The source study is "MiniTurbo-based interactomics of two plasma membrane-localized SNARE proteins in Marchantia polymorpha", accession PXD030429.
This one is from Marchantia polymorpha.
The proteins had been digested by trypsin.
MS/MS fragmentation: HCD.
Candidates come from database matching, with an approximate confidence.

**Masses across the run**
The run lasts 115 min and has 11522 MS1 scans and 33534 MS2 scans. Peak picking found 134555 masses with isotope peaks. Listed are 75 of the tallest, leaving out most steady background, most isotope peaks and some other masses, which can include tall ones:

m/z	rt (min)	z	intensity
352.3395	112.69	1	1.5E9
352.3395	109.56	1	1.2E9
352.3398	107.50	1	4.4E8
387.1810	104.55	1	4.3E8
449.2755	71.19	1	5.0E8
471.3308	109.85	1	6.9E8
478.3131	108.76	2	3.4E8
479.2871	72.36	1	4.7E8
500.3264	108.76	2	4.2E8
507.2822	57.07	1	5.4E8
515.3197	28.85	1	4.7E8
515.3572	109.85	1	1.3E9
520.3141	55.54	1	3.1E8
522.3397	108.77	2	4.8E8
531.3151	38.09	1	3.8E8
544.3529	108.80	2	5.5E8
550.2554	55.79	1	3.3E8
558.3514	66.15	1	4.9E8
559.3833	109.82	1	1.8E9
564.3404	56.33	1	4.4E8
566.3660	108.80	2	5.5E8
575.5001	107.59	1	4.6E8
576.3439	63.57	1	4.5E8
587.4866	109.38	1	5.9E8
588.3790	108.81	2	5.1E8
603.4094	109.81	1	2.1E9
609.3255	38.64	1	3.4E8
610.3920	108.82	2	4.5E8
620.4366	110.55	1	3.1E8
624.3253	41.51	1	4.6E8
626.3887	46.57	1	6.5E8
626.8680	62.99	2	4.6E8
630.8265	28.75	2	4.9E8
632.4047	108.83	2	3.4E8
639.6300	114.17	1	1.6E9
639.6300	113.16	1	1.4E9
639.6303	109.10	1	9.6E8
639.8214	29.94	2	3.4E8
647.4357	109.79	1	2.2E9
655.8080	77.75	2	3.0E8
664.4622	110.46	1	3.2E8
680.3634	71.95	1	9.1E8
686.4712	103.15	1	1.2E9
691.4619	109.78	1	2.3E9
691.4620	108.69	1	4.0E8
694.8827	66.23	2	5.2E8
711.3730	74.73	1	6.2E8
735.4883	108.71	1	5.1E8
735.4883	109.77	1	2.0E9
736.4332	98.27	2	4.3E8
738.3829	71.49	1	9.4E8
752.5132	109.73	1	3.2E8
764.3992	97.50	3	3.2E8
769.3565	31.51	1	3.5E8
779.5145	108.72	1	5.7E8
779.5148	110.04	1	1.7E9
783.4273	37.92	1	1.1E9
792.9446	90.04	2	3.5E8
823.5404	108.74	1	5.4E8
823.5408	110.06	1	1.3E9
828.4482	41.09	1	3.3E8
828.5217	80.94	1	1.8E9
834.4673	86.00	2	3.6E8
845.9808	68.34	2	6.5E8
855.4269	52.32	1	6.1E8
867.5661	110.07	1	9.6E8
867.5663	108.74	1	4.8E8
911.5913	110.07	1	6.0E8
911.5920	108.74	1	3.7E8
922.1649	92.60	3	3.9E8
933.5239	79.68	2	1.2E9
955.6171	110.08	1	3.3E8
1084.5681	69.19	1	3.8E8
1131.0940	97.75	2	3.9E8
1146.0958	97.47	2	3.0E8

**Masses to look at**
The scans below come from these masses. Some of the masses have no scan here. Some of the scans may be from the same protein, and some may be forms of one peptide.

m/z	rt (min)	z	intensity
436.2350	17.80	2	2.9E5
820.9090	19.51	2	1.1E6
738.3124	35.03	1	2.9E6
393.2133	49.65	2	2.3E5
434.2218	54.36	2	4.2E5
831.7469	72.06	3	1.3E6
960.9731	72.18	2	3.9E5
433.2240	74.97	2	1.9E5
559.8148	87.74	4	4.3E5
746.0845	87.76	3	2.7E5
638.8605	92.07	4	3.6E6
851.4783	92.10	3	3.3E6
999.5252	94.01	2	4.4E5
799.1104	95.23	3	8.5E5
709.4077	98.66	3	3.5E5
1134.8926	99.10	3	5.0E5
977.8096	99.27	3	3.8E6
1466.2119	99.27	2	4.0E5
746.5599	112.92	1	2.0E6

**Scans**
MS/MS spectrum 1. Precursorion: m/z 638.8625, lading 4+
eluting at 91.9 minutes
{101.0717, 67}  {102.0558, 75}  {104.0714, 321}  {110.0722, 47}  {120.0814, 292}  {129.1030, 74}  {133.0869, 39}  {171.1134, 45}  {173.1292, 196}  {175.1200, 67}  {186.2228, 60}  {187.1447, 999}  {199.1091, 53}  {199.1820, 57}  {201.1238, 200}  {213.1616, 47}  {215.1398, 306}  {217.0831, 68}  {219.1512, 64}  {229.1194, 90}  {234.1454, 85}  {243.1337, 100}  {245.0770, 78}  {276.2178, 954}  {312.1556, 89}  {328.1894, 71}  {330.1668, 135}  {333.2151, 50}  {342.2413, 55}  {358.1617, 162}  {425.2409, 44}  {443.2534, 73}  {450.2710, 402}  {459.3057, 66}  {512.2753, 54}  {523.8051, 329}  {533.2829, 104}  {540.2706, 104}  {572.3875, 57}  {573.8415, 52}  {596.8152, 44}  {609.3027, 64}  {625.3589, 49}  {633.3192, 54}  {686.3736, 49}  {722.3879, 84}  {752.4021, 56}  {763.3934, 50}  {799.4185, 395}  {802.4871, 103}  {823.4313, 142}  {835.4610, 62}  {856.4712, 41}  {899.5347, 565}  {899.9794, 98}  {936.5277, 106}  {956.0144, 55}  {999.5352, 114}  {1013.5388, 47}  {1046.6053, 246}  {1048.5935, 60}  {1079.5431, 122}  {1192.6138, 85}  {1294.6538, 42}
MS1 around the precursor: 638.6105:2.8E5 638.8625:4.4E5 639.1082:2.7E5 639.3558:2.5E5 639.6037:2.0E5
Sequence: TLTAVHEAILEDLVFPTEIVGKR via the M+1 peak - 90%
Protein: 40S ribosomal protein S7 (AXG93_1175s1600, A0A176VMJ0)
Annotated peaks: [(102.0558, "immonium E"), (110.0722, "immonium H"), (120.0814, "immonium F"), (171.1134, "internal AV"), (175.1200, "y1"), (187.1447, "a2"), (199.1091, "internal PT"), (201.1238, "internal DL-CO"), (213.1616, "internal LV"), (215.1398, "b2"), (217.0831, "internal ED-CO"), (229.1194, "internal DL"), (243.1337, "internal LE"), (245.0770, "internal ED"), (328.1894, "internal DLV"), (358.1617, "internal LED"), (443.2534, "internal TEIV"), (450.2710, "y8++"), (459.3057, "y4"), (523.8051, "y9++"), (572.3875, "y5"), (752.4021, "b7"), (802.4871, "y7"), (823.4313, "b8"), (899.5347, "y8"), (936.5277, "b9"), (1046.6053, "y9")]

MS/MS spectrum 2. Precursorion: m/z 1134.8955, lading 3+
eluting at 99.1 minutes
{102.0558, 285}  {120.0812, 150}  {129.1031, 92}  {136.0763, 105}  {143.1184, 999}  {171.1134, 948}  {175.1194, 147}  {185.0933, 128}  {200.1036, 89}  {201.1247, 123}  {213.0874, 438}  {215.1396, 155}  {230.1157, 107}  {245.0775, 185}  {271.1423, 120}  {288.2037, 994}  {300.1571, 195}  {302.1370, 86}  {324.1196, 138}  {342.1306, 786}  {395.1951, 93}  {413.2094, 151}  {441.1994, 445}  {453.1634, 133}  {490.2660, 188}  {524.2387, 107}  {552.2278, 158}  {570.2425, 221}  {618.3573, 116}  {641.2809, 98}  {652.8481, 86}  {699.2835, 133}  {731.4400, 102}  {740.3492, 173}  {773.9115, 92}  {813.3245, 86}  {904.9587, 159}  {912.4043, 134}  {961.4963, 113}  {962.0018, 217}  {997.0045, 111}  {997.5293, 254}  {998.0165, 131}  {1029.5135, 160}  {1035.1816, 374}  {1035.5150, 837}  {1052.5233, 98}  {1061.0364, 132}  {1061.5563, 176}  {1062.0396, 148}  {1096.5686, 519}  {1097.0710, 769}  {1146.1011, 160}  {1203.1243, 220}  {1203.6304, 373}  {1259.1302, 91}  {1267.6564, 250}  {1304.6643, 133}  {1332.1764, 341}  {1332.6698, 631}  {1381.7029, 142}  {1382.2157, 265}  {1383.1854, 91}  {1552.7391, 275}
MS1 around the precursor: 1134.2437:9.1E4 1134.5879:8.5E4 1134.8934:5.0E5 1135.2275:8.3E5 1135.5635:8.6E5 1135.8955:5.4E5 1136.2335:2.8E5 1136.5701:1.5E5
Sequence: GLEPDEVEENVAQALFDLETTNQELKSDLR - 99%
Protein: 40S ribosomal protein S7 (AXG93_1175s1600, A0A176VMJ0)
Annotated peaks: [(102.0558, "immonium E"), (120.0812, "immonium F"), (143.1184, "a2"), (171.1134, "b2"), (175.1194, "y1"), (185.0933, "internal PD-CO"), (200.1036, "internal AQ"), (213.0874, "internal PD"), (245.0775, "internal DE"), (271.1423, "internal AQA"), (288.2037, "y2"), (300.1571, "b3"), (324.1196, "internal EPD-H2O"), (342.1306, "internal EPD"), (441.1994, "internal PDEV"), (490.2660, "y4"), (570.2425, "internal PDEVE"), (618.3573, "y5"), (641.2809, "b6"), (652.8481, "y11++"), (699.2835, "internal PDEVEE"), (731.4400, "y6"), (740.3492, "b7"), (773.9115, "y13++"), (904.9587, "y15++"), (961.4963, "y16++"), (962.0018, "y16++ iso1"), (1035.1816, "y27+++"), (1035.5150, "y27+++ iso1"), (1052.5233, "y18-NH3++"), (1096.5686, "y19++"), (1097.0710, "y19++ iso1"), (1146.1011, "y20++"), (1203.1243, "y21++"), (1203.6304, "y10"), (1259.1302, "y22-NH3++"), (1267.6564, "y22++"), (1332.1764, "y23++"), (1332.6698, "y23++ iso1"), (1381.7029, "y24++"), (1382.2157, "y24++ iso1")]

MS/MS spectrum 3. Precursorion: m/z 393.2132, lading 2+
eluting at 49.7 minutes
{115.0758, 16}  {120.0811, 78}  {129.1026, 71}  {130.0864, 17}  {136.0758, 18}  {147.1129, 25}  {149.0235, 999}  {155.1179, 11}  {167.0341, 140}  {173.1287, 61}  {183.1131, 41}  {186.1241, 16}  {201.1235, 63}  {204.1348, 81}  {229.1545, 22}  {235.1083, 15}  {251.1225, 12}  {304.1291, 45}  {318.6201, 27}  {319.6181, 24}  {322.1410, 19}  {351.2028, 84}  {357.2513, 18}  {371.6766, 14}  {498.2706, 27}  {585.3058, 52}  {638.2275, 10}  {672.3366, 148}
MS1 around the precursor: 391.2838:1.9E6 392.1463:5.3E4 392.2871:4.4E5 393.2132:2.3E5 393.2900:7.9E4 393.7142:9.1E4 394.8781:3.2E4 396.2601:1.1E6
Sequence: ISSFFGK - 98%
Protein: Kinesin motor domain-containing protein (AXG93_3242s1210, A0A176WHD9)
Annotated peaks: [(120.0811, "immonium F"), (129.1026, "y1-H2O"), (130.0864, "y1-NH3"), (147.1129, "y1"), (173.1287, "a2"), (183.1131, "b2-H2O"), (186.1241, "y2-H2O"), (201.1235, "b2"), (204.1348, "y2"), (304.1291, "internal SSF-H2O"), (322.1410, "internal SSF"), (351.2028, "y3"), (498.2706, "y4"), (585.3058, "y5"), (672.3366, "y6")]

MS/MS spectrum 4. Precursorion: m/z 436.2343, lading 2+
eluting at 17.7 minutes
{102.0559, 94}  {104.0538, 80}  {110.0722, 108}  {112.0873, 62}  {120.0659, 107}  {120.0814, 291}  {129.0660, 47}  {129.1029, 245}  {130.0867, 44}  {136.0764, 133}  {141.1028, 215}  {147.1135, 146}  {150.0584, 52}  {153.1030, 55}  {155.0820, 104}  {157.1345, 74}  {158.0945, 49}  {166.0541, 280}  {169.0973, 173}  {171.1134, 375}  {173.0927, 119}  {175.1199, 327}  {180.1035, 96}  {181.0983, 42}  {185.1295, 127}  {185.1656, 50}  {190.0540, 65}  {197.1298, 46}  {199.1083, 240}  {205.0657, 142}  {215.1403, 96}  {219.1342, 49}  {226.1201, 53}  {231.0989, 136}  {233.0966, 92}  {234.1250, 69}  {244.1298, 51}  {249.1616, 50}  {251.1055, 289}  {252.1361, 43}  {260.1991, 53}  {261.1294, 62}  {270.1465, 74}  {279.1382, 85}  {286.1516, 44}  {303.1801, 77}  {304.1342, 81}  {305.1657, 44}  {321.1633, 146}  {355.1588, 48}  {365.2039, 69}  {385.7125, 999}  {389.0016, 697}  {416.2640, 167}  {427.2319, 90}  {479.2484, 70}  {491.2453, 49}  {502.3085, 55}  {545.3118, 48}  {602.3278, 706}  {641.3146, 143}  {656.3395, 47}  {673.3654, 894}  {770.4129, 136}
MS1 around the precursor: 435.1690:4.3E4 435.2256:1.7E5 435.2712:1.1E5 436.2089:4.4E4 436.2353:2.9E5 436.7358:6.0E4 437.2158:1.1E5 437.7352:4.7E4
Sequence: TPAGELQR - 99%
Protein: Kinesin motor domain-containing protein (AXG93_3242s1210, A0A176WHD9)
Annotated peaks: [(102.0559, "immonium E"), (112.0873, "immonium R-NH3"), (129.0660, "internal AG"), (141.1028, "internal PA-CO"), (158.0945, "y1-NH3"), (169.0973, "internal PA"), (171.1134, "a2"), (175.1199, "y1"), (181.0983, "b2-H2O"), (199.1083, "b2"), (226.1201, "internal PAG"), (252.1361, "b3-H2O"), (270.1465, "b3"), (286.1516, "y2-NH3"), (303.1801, "y2"), (385.7125, "y7++"), (416.2640, "y3"), (427.2319, "p-H2O++"), (545.3118, "y4"), (602.3278, "y5"), (656.3395, "y6-NH3"), (673.3654, "y6"), (770.4129, "y7")]

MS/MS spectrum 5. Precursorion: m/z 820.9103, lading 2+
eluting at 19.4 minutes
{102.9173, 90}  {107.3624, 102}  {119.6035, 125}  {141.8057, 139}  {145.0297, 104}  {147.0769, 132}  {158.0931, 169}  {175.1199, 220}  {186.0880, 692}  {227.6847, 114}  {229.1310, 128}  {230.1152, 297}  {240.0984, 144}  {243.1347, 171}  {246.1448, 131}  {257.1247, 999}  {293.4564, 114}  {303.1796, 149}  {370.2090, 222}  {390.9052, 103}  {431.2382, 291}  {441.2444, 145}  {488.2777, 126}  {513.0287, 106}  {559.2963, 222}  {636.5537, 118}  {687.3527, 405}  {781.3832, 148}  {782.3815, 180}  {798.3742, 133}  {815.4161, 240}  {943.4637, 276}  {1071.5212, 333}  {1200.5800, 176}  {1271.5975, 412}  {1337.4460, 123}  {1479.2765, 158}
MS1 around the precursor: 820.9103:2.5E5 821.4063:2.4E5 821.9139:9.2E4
Sequence: NAALAEQQQQQQQR - 99%
Protein: Kinesin motor domain-containing protein (AXG93_3242s1210, A0A176WHD9)
Annotated peaks: [(158.0931, "a2"), (175.1199, "y1"), (186.0880, "b2"), (229.1310, "a3"), (240.0984, "b3-NH3"), (257.1247, "b3"), (303.1796, "y2"), (370.2090, "b4"), (431.2382, "y3"), (441.2444, "b5"), (559.2963, "y4"), (687.3527, "y5"), (798.3742, "y6-NH3"), (815.4161, "y6"), (943.4637, "y7"), (1071.5212, "y8"), (1200.5800, "y9"), (1271.5975, "y10")]

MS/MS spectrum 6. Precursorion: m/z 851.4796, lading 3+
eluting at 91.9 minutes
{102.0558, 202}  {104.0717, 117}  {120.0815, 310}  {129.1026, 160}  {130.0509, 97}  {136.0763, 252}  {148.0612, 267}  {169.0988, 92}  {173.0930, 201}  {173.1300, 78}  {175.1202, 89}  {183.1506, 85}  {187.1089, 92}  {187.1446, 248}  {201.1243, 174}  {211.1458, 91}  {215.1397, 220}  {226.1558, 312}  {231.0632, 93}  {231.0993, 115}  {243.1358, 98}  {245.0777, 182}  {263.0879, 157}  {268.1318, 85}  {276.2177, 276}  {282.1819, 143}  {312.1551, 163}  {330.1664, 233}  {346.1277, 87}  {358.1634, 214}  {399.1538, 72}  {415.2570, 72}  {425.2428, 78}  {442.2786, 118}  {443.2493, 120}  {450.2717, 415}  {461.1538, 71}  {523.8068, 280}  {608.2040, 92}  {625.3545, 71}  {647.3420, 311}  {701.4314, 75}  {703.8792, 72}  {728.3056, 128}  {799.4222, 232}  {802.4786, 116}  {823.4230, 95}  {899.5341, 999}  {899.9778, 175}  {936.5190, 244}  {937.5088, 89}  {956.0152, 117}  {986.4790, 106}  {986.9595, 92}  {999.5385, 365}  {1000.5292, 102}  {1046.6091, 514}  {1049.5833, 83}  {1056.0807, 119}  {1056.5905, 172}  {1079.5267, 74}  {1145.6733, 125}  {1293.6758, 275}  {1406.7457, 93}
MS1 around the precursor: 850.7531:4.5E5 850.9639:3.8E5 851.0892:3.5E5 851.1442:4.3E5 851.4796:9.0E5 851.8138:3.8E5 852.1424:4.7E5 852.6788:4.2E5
Sequence: TLTAVHEAILEDLVFPTEIVGKR via the M+1 peak - 99%
Protein: 40S ribosomal protein S7 (AXG93_1175s1600, A0A176VMJ0)
Annotated peaks: [(102.0558, "immonium E"), (120.0815, "immonium F"), (173.0930, "internal TA"), (175.1202, "y1"), (187.1446, "a2"), (215.1397, "b2"), (231.0993, "internal TE"), (243.1358, "internal LE"), (245.0777, "internal ED"), (358.1634, "internal LED"), (442.2786, "y4-NH3"), (443.2493, "internal TEIV"), (450.2717, "y8++"), (523.8068, "y9++"), (647.3420, "b12++"), (701.4314, "y6"), (703.8792, "b13++"), (802.4786, "y7"), (823.4230, "b8"), (899.5341, "y8"), (936.5190, "b9"), (1046.6091, "y9"), (1145.6733, "y10"), (1293.6758, "b12"), (1406.7457, "b13")]

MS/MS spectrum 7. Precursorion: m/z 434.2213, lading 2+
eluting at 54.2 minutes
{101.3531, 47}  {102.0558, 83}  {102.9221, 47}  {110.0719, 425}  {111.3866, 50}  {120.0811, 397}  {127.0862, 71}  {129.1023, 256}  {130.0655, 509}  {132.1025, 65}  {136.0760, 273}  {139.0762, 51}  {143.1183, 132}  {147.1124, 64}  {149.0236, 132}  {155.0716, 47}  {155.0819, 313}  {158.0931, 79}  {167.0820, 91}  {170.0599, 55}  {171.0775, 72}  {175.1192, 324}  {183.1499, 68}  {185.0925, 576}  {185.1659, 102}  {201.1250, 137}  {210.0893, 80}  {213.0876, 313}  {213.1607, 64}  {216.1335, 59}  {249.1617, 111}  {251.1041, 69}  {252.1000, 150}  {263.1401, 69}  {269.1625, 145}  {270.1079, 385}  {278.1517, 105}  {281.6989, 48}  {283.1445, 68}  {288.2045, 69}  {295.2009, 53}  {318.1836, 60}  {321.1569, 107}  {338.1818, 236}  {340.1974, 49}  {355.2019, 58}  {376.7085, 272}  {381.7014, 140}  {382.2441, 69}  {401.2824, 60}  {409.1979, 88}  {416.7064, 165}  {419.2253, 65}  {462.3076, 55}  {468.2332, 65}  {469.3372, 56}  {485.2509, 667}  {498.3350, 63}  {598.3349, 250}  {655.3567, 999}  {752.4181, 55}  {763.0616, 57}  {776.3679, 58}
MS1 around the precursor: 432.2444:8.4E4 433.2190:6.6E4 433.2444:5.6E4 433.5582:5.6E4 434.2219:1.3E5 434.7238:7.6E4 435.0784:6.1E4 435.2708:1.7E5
Sequence: DPGLFYR - 99%
Protein: Kinesin motor domain-containing protein (AXG93_3242s1210, A0A176WHD9)
Annotated peaks: [(120.0811, "immonium F"), (127.0862, "internal PG-CO"), (136.0760, "immonium Y"), (155.0819, "internal PG"), (158.0931, "y1-NH3"), (175.1192, "y1"), (185.0925, "a2"), (213.0876, "b2"), (252.1000, "b3-H2O"), (270.1079, "b3"), (318.1836, "internal GLF"), (321.1569, "y2-NH3"), (338.1818, "y2"), (376.7085, "y6++"), (485.2509, "y3"), (598.3349, "y4"), (655.3567, "y5")]

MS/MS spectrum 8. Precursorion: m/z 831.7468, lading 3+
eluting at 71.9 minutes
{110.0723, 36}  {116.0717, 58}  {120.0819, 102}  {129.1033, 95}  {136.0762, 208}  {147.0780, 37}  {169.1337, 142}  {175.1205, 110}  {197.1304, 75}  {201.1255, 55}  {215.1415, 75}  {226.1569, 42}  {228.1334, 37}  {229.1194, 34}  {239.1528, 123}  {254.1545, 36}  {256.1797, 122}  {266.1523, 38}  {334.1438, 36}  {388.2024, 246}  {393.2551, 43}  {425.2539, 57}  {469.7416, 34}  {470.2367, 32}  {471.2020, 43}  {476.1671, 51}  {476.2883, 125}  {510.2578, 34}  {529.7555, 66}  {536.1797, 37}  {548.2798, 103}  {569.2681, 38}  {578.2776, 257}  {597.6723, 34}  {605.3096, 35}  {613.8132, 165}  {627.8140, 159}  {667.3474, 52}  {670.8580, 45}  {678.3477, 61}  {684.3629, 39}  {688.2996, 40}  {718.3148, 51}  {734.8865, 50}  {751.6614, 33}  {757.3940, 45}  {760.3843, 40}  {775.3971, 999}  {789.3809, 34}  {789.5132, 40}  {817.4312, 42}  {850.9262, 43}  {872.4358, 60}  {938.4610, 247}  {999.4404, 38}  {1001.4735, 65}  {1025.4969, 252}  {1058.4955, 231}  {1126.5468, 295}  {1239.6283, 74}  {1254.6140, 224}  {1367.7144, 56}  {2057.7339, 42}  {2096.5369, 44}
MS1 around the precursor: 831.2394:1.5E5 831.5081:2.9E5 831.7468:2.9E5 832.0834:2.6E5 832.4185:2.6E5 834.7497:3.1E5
Sequence: VRPQFEDEGPVITSYPSDSTIR - 99%
Protein: Kinesin motor domain-containing protein (AXG93_3242s1210, A0A176WHD9)
Annotated peaks: [(120.0819, "immonium F"), (136.0762, "immonium Y"), (169.1337, "internal PV-CO"), (175.1205, "y1"), (197.1304, "internal PV"), (215.1415, "internal IT"), (239.1528, "b2-NH3"), (256.1797, "b2"), (388.2024, "y7++"), (469.7416, "y8++"), (476.2883, "y4"), (529.7555, "b9++"), (569.2681, "b10-H2O++"), (578.2776, "b10++"), (627.8140, "b11++"), (678.3477, "y6"), (684.3629, "b12++"), (734.8865, "b13++"), (757.3940, "b6"), (775.3971, "y7"), (850.9262, "b15-H2O++"), (872.4358, "b7"), (938.4610, "y8"), (1001.4735, "b8"), (1025.4969, "y9"), (1058.4955, "b9"), (1126.5468, "y10"), (1239.6283, "y11"), (1254.6140, "b11"), (1367.7144, "b12")]

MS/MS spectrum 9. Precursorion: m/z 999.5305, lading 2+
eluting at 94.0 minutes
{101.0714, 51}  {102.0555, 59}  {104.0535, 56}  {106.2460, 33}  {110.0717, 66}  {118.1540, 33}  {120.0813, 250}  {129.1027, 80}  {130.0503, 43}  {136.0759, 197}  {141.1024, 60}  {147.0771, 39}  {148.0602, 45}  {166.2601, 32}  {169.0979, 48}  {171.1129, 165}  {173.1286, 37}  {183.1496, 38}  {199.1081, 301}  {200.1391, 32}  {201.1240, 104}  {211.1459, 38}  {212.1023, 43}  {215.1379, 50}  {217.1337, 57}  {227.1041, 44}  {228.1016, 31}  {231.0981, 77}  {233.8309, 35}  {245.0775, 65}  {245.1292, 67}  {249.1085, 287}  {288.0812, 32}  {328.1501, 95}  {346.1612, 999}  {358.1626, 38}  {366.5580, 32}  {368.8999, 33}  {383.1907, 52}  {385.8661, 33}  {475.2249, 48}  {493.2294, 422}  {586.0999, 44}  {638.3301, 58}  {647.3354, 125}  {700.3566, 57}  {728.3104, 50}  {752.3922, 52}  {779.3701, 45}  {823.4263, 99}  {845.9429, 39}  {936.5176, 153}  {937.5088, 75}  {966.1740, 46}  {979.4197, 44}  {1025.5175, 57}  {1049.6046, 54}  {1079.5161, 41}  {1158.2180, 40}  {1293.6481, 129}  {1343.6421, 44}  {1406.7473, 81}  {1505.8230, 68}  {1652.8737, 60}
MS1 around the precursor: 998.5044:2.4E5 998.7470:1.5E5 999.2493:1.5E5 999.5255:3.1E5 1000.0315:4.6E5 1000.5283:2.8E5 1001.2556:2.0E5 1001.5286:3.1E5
Sequence: TLTAVHEAILEDLVFPTE - 99%
Protein: 40S ribosomal protein S7 (AXG93_1175s1600, A0A176VMJ0)
Annotated peaks: [(102.0555, "immonium E"), (110.0717, "immonium H"), (120.0813, "immonium F"), (130.0503, "y1-H2O"), (148.0602, "y1"), (171.1129, "internal AV"), (199.1081, "internal PT"), (215.1379, "b2"), (217.1337, "internal FP-CO"), (231.0981, "y2-H2O"), (245.0775, "internal ED"), (245.1292, "internal FP"), (249.1085, "y2"), (328.1501, "y3-H2O"), (346.1612, "y3"), (358.1626, "internal LED"), (475.2249, "y4-H2O"), (493.2294, "y4"), (638.3301, "b12-H2O++"), (647.3354, "b12++"), (752.3922, "b7"), (823.4263, "b8"), (936.5176, "b9"), (1049.6046, "b10"), (1293.6481, "b12"), (1406.7473, "b13"), (1505.8230, "b14"), (1652.8737, "b15")]

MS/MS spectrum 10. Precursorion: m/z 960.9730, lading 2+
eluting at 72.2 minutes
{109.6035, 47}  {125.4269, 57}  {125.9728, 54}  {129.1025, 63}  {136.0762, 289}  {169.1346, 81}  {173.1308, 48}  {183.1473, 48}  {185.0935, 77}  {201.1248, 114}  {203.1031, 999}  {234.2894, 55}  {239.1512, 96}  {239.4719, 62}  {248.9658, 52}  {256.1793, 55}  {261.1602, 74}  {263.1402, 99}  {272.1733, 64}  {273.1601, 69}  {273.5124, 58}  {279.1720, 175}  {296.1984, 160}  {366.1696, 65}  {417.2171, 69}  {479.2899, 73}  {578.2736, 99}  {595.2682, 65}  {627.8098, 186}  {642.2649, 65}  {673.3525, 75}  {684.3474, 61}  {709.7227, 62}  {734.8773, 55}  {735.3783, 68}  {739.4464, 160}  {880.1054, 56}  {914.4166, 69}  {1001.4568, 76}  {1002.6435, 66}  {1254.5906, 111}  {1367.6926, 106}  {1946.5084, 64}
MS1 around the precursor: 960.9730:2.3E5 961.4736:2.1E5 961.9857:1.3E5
Compared with scan 8, the neutral mass is about 572.29 Da lighter. Shared peaks include that scan's b2, b8, b10++, b11, b11++, b12, b12++ and b13++. Shifted by that mass: that scan's y7 to 203.1031 (y2 here), y8 to 366.1696 (y3 here).
Sequence: VRPQFEDEGPVITSYPS - 99%
Protein: Kinesin motor domain-containing protein (AXG93_3242s1210, A0A176WHD9)
Annotated peaks: [(136.0762, "immonium Y"), (185.0935, "y2-H2O"), (203.1031, "y2"), (239.1512, "b2-NH3"), (256.1793, "b2"), (366.1696, "y3"), (578.2736, "b10++"), (627.8098, "b11++"), (684.3474, "b12++"), (734.8773, "b13++"), (735.3783, "b13++ iso1"), (1001.4568, "b8"), (1254.5906, "b11"), (1367.6926, "b12")]

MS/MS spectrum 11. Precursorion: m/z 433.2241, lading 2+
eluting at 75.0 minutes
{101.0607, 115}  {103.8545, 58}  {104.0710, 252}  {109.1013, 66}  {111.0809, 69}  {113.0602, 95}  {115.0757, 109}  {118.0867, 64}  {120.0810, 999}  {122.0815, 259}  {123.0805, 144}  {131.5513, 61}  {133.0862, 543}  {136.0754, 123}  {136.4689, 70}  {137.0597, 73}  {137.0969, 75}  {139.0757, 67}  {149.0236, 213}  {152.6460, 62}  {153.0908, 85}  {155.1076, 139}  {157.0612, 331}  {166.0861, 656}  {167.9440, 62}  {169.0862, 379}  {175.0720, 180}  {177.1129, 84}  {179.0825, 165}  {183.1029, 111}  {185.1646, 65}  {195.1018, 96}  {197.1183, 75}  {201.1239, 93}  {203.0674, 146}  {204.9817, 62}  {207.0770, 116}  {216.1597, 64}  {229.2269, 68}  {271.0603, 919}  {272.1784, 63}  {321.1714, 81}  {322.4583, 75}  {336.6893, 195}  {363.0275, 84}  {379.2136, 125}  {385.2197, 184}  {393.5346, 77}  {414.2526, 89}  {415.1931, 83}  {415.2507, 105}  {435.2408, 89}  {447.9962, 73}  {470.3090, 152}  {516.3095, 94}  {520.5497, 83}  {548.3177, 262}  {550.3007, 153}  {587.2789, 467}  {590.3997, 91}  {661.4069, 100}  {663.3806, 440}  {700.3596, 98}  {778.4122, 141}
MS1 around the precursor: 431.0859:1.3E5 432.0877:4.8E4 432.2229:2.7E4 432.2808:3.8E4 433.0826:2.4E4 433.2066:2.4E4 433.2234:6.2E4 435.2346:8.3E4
Sequence: SDLRDLF - 98%
Protein: 40S ribosomal protein S7 (AXG93_1175s1600, A0A176VMJ0)
Annotated peaks: [(120.0810, "immonium F"), (166.0861, "y1"), (175.0720, "a2"), (203.0674, "b2"), (385.2197, "internal DLR"), (550.3007, "y4"), (587.2789, "b5"), (663.3806, "y5"), (700.3596, "b6"), (778.4122, "y6")]

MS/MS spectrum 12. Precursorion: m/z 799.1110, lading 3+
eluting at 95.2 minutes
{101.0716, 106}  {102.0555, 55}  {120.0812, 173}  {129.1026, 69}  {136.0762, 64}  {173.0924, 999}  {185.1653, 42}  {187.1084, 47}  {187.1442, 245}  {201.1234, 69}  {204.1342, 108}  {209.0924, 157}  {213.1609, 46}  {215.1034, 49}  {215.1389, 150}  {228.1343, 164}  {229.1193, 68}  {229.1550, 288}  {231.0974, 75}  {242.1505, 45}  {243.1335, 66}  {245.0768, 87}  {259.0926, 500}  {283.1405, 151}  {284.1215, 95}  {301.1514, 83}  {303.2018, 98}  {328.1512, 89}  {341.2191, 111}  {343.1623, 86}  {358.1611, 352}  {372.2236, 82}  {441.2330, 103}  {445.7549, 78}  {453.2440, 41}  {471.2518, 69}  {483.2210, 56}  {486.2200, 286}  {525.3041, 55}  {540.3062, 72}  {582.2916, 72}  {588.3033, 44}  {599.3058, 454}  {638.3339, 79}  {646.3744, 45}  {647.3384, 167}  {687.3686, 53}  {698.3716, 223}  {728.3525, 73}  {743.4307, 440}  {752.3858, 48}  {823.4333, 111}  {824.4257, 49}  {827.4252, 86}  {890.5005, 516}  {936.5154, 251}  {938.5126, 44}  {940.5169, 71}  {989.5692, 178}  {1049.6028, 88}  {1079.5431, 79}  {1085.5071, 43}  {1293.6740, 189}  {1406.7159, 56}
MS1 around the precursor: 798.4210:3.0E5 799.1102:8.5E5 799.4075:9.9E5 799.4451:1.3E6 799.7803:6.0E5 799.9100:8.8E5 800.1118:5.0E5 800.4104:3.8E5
Against scan 9, this peptide measures about 397.26 Da heavier. The peaks in common include that scan's b2, b7, b8, b9, b10, b12 and b12++. Shifted by that mass: scan 9's y2 to 646.3744 (y6 here), y3 to 743.4307 (y7 here), y4 to 890.5005 (y8 here).
Sequence: TLTAVHEAILEDLVFPTEIVGK - 99%
Protein: 40S ribosomal protein S7 (AXG93_1175s1600, A0A176VMJ0)
Annotated peaks: [(102.0555, "immonium E"), (120.0812, "immonium F"), (129.1026, "y1-H2O"), (187.1084, "y2-NH3"), (187.1442, "a2"), (204.1342, "y2"), (215.1389, "b2"), (303.2018, "y3"), (328.1512, "internal PTE"), (358.1611, "internal LED"), (372.2236, "y7++"), (441.2330, "internal PTEI"), (445.7549, "y8++"), (525.3041, "b10++"), (540.3062, "internal PTEIV"), (638.3339, "b12-H2O++"), (646.3744, "y6"), (647.3384, "b12++"), (743.4307, "y7"), (752.3858, "b7"), (823.4333, "b8"), (890.5005, "y8"), (936.5154, "b9"), (989.5692, "y9"), (1049.6028, "b10"), (1293.6740, "b12")]

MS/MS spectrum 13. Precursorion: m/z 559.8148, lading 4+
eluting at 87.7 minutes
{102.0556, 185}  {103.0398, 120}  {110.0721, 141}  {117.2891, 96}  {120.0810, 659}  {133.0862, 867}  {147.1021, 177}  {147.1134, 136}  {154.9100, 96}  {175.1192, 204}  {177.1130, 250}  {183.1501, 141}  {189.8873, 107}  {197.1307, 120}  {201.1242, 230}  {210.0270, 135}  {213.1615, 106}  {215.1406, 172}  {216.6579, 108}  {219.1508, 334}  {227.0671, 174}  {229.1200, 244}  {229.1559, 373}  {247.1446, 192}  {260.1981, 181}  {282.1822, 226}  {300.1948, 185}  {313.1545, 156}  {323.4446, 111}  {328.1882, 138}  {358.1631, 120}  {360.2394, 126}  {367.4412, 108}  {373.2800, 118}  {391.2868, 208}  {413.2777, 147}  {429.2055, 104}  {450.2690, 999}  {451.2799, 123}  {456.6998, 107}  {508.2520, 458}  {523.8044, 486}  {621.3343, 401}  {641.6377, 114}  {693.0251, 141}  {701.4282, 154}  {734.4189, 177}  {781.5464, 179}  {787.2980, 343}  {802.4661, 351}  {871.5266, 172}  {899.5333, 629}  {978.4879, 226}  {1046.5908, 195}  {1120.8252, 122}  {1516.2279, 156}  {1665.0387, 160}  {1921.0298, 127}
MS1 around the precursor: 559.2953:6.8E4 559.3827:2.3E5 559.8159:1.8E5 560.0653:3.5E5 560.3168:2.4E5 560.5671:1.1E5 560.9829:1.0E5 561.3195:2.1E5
Sequence: AVHEAILEDLVFPTEIVGKR - 99%
Protein: 40S ribosomal protein S7 (AXG93_1175s1600, A0A176VMJ0)
Annotated peaks: [(102.0556, "immonium E"), (110.0721, "immonium H"), (120.0810, "immonium F"), (175.1192, "y1"), (328.1882, "internal DLV"), (358.1631, "internal LED"), (360.2394, "y3"), (450.2690, "y8++"), (508.2520, "b5"), (523.8044, "y9++"), (621.3343, "b6"), (701.4282, "y6"), (734.4189, "b7"), (802.4661, "y7"), (899.5333, "y8"), (978.4879, "b9"), (1046.5908, "y9")]

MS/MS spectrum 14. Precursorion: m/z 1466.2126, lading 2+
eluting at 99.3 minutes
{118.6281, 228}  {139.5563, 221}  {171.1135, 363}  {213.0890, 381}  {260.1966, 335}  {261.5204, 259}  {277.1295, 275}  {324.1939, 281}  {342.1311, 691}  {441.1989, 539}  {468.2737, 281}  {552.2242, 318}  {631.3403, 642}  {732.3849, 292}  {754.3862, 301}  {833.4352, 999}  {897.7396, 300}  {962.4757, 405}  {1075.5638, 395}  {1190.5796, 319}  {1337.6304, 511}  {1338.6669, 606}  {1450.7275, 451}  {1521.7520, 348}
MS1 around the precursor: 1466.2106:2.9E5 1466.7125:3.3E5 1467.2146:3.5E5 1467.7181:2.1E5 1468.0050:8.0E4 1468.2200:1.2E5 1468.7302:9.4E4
Sequence: GLEPDEVEENVAQALFDLETTNQELK - 90%
Protein: 40S ribosomal protein S7 (AXG93_1175s1600, A0A176VMJ0)
Annotated peaks: [(171.1135, "b2"), (260.1966, "y2"), (342.1311, "internal EPD"), (441.1989, "internal PDEV"), (631.3403, "y5"), (732.3849, "y6"), (833.4352, "y7"), (962.4757, "y8"), (1075.5638, "y9"), (1190.5796, "y10"), (1450.7275, "y12"), (1521.7520, "y13")]

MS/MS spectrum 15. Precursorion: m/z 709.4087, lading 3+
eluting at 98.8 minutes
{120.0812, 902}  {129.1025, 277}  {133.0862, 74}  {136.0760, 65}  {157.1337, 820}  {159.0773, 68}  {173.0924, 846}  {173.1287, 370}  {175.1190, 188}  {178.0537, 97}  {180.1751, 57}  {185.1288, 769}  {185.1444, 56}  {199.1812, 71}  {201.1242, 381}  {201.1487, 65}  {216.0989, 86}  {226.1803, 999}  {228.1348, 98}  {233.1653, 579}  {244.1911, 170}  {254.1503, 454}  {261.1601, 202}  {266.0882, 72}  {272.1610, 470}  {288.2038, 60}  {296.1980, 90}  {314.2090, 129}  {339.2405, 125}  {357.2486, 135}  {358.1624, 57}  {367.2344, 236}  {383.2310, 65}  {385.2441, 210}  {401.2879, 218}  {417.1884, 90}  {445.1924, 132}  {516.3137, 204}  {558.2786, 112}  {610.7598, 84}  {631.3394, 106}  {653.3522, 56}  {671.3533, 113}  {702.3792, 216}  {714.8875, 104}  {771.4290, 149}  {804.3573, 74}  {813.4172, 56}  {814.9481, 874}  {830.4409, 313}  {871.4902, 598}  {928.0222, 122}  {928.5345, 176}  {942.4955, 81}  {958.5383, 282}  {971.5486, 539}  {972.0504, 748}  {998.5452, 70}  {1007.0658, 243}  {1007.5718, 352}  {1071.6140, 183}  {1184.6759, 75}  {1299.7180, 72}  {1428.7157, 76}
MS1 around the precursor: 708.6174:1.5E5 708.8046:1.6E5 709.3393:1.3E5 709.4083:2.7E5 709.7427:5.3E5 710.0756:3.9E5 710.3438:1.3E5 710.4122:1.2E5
Sequence: IASLISLEDILKQADDIIR - 99%
Protein: Kinesin motor domain-containing protein (AXG93_3242s1210, A0A176WHD9)
Annotated peaks: [(157.1337, "a2"), (159.0773, "internal AS"), (173.1287, "internal SL-CO"), (175.1190, "y1"), (185.1288, "b2"), (201.1242, "internal SL"), (201.1487, "y3++"), (254.1503, "b3-H2O"), (272.1610, "b3"), (288.2038, "y2"), (296.1980, "internal SLI-H2O"), (314.2090, "internal SLI"), (357.2486, "a4"), (358.1624, "internal LED"), (367.2344, "b4-H2O"), (385.2441, "b4"), (401.2879, "y3"), (445.1924, "internal SLED"), (516.3137, "y4"), (631.3394, "y5"), (702.3792, "y6"), (714.8875, "y12++"), (771.4290, "y13++"), (813.4172, "y7-NH3"), (814.9481, "y14++"), (830.4409, "y7"), (871.4902, "y15++"), (928.0222, "y16++"), (958.5383, "y8"), (971.5486, "y17++"), (972.0504, "y17++ iso1"), (998.5452, "y18-NH3++"), (1007.0658, "y18++"), (1007.5718, "y18++ iso1"), (1071.6140, "y9"), (1299.7180, "y11")]

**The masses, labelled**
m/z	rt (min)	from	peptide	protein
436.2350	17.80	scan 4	TPAGELQR	Kinesin motor domain-containing protein (A0A176WHD9)
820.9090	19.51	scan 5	NAALAEQQQQQQQR	Kinesin motor domain-containing protein (A0A176WHD9)
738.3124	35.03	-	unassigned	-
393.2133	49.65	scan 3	ISSFFGK	Kinesin motor domain-containing protein (A0A176WHD9)
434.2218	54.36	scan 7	DPGLFYR	Kinesin motor domain-containing protein (A0A176WHD9)
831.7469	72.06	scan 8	VRPQFEDEGPVITSYPSDSTIR	Kinesin motor domain-containing protein (A0A176WHD9)
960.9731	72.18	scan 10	VRPQFEDEGPVITSYPS	Kinesin motor domain-containing protein (A0A176WHD9)
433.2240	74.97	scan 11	SDLRDLF	40S ribosomal protein S7 (A0A176VMJ0)
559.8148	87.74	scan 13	AVHEAILEDLVFPTEIVGKR	40S ribosomal protein S7 (A0A176VMJ0)
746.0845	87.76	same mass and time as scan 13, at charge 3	AVHEAILEDLVFPTEIVGKR	40S ribosomal protein S7 (A0A176VMJ0)
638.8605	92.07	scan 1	TLTAVHEAILEDLVFPTEIVGKR via the M+1 peak	40S ribosomal protein S7 (A0A176VMJ0)
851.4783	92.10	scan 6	TLTAVHEAILEDLVFPTEIVGKR via the M+1 peak	40S ribosomal protein S7 (A0A176VMJ0)
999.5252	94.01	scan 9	TLTAVHEAILEDLVFPTE	40S ribosomal protein S7 (A0A176VMJ0)
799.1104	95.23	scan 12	TLTAVHEAILEDLVFPTEIVGK	40S ribosomal protein S7 (A0A176VMJ0)
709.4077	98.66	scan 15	IASLISLEDILKQADDIIR	Kinesin motor domain-containing protein (A0A176WHD9)
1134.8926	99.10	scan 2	GLEPDEVEENVAQALFDLETTNQELKSDLR	40S ribosomal protein S7 (A0A176VMJ0)
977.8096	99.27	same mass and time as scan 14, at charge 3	GLEPDEVEENVAQALFDLETTNQELK	40S ribosomal protein S7 (A0A176VMJ0)
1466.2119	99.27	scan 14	GLEPDEVEENVAQALFDLETTNQELK	40S ribosomal protein S7 (A0A176VMJ0)
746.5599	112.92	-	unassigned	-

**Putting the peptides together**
- Scans 1, 2, 6, 9, 11, 12, 13 and 14: 7 peptides of 40S ribosomal protein S7 (AXG93_1175s1600, A0A176VMJ0). These scans cover residues 538-570 and 643-665 of its 720 residues.
- Scans 3, 4, 5, 7, 8, 10 and 15: 7 peptides of Kinesin motor domain-containing protein (AXG93_3242s1210, A0A176WHD9). These scans cover residues 175-196, 267-273, 601-614, 826-832, 874-881 and 1018-1036 of its 1271 residues.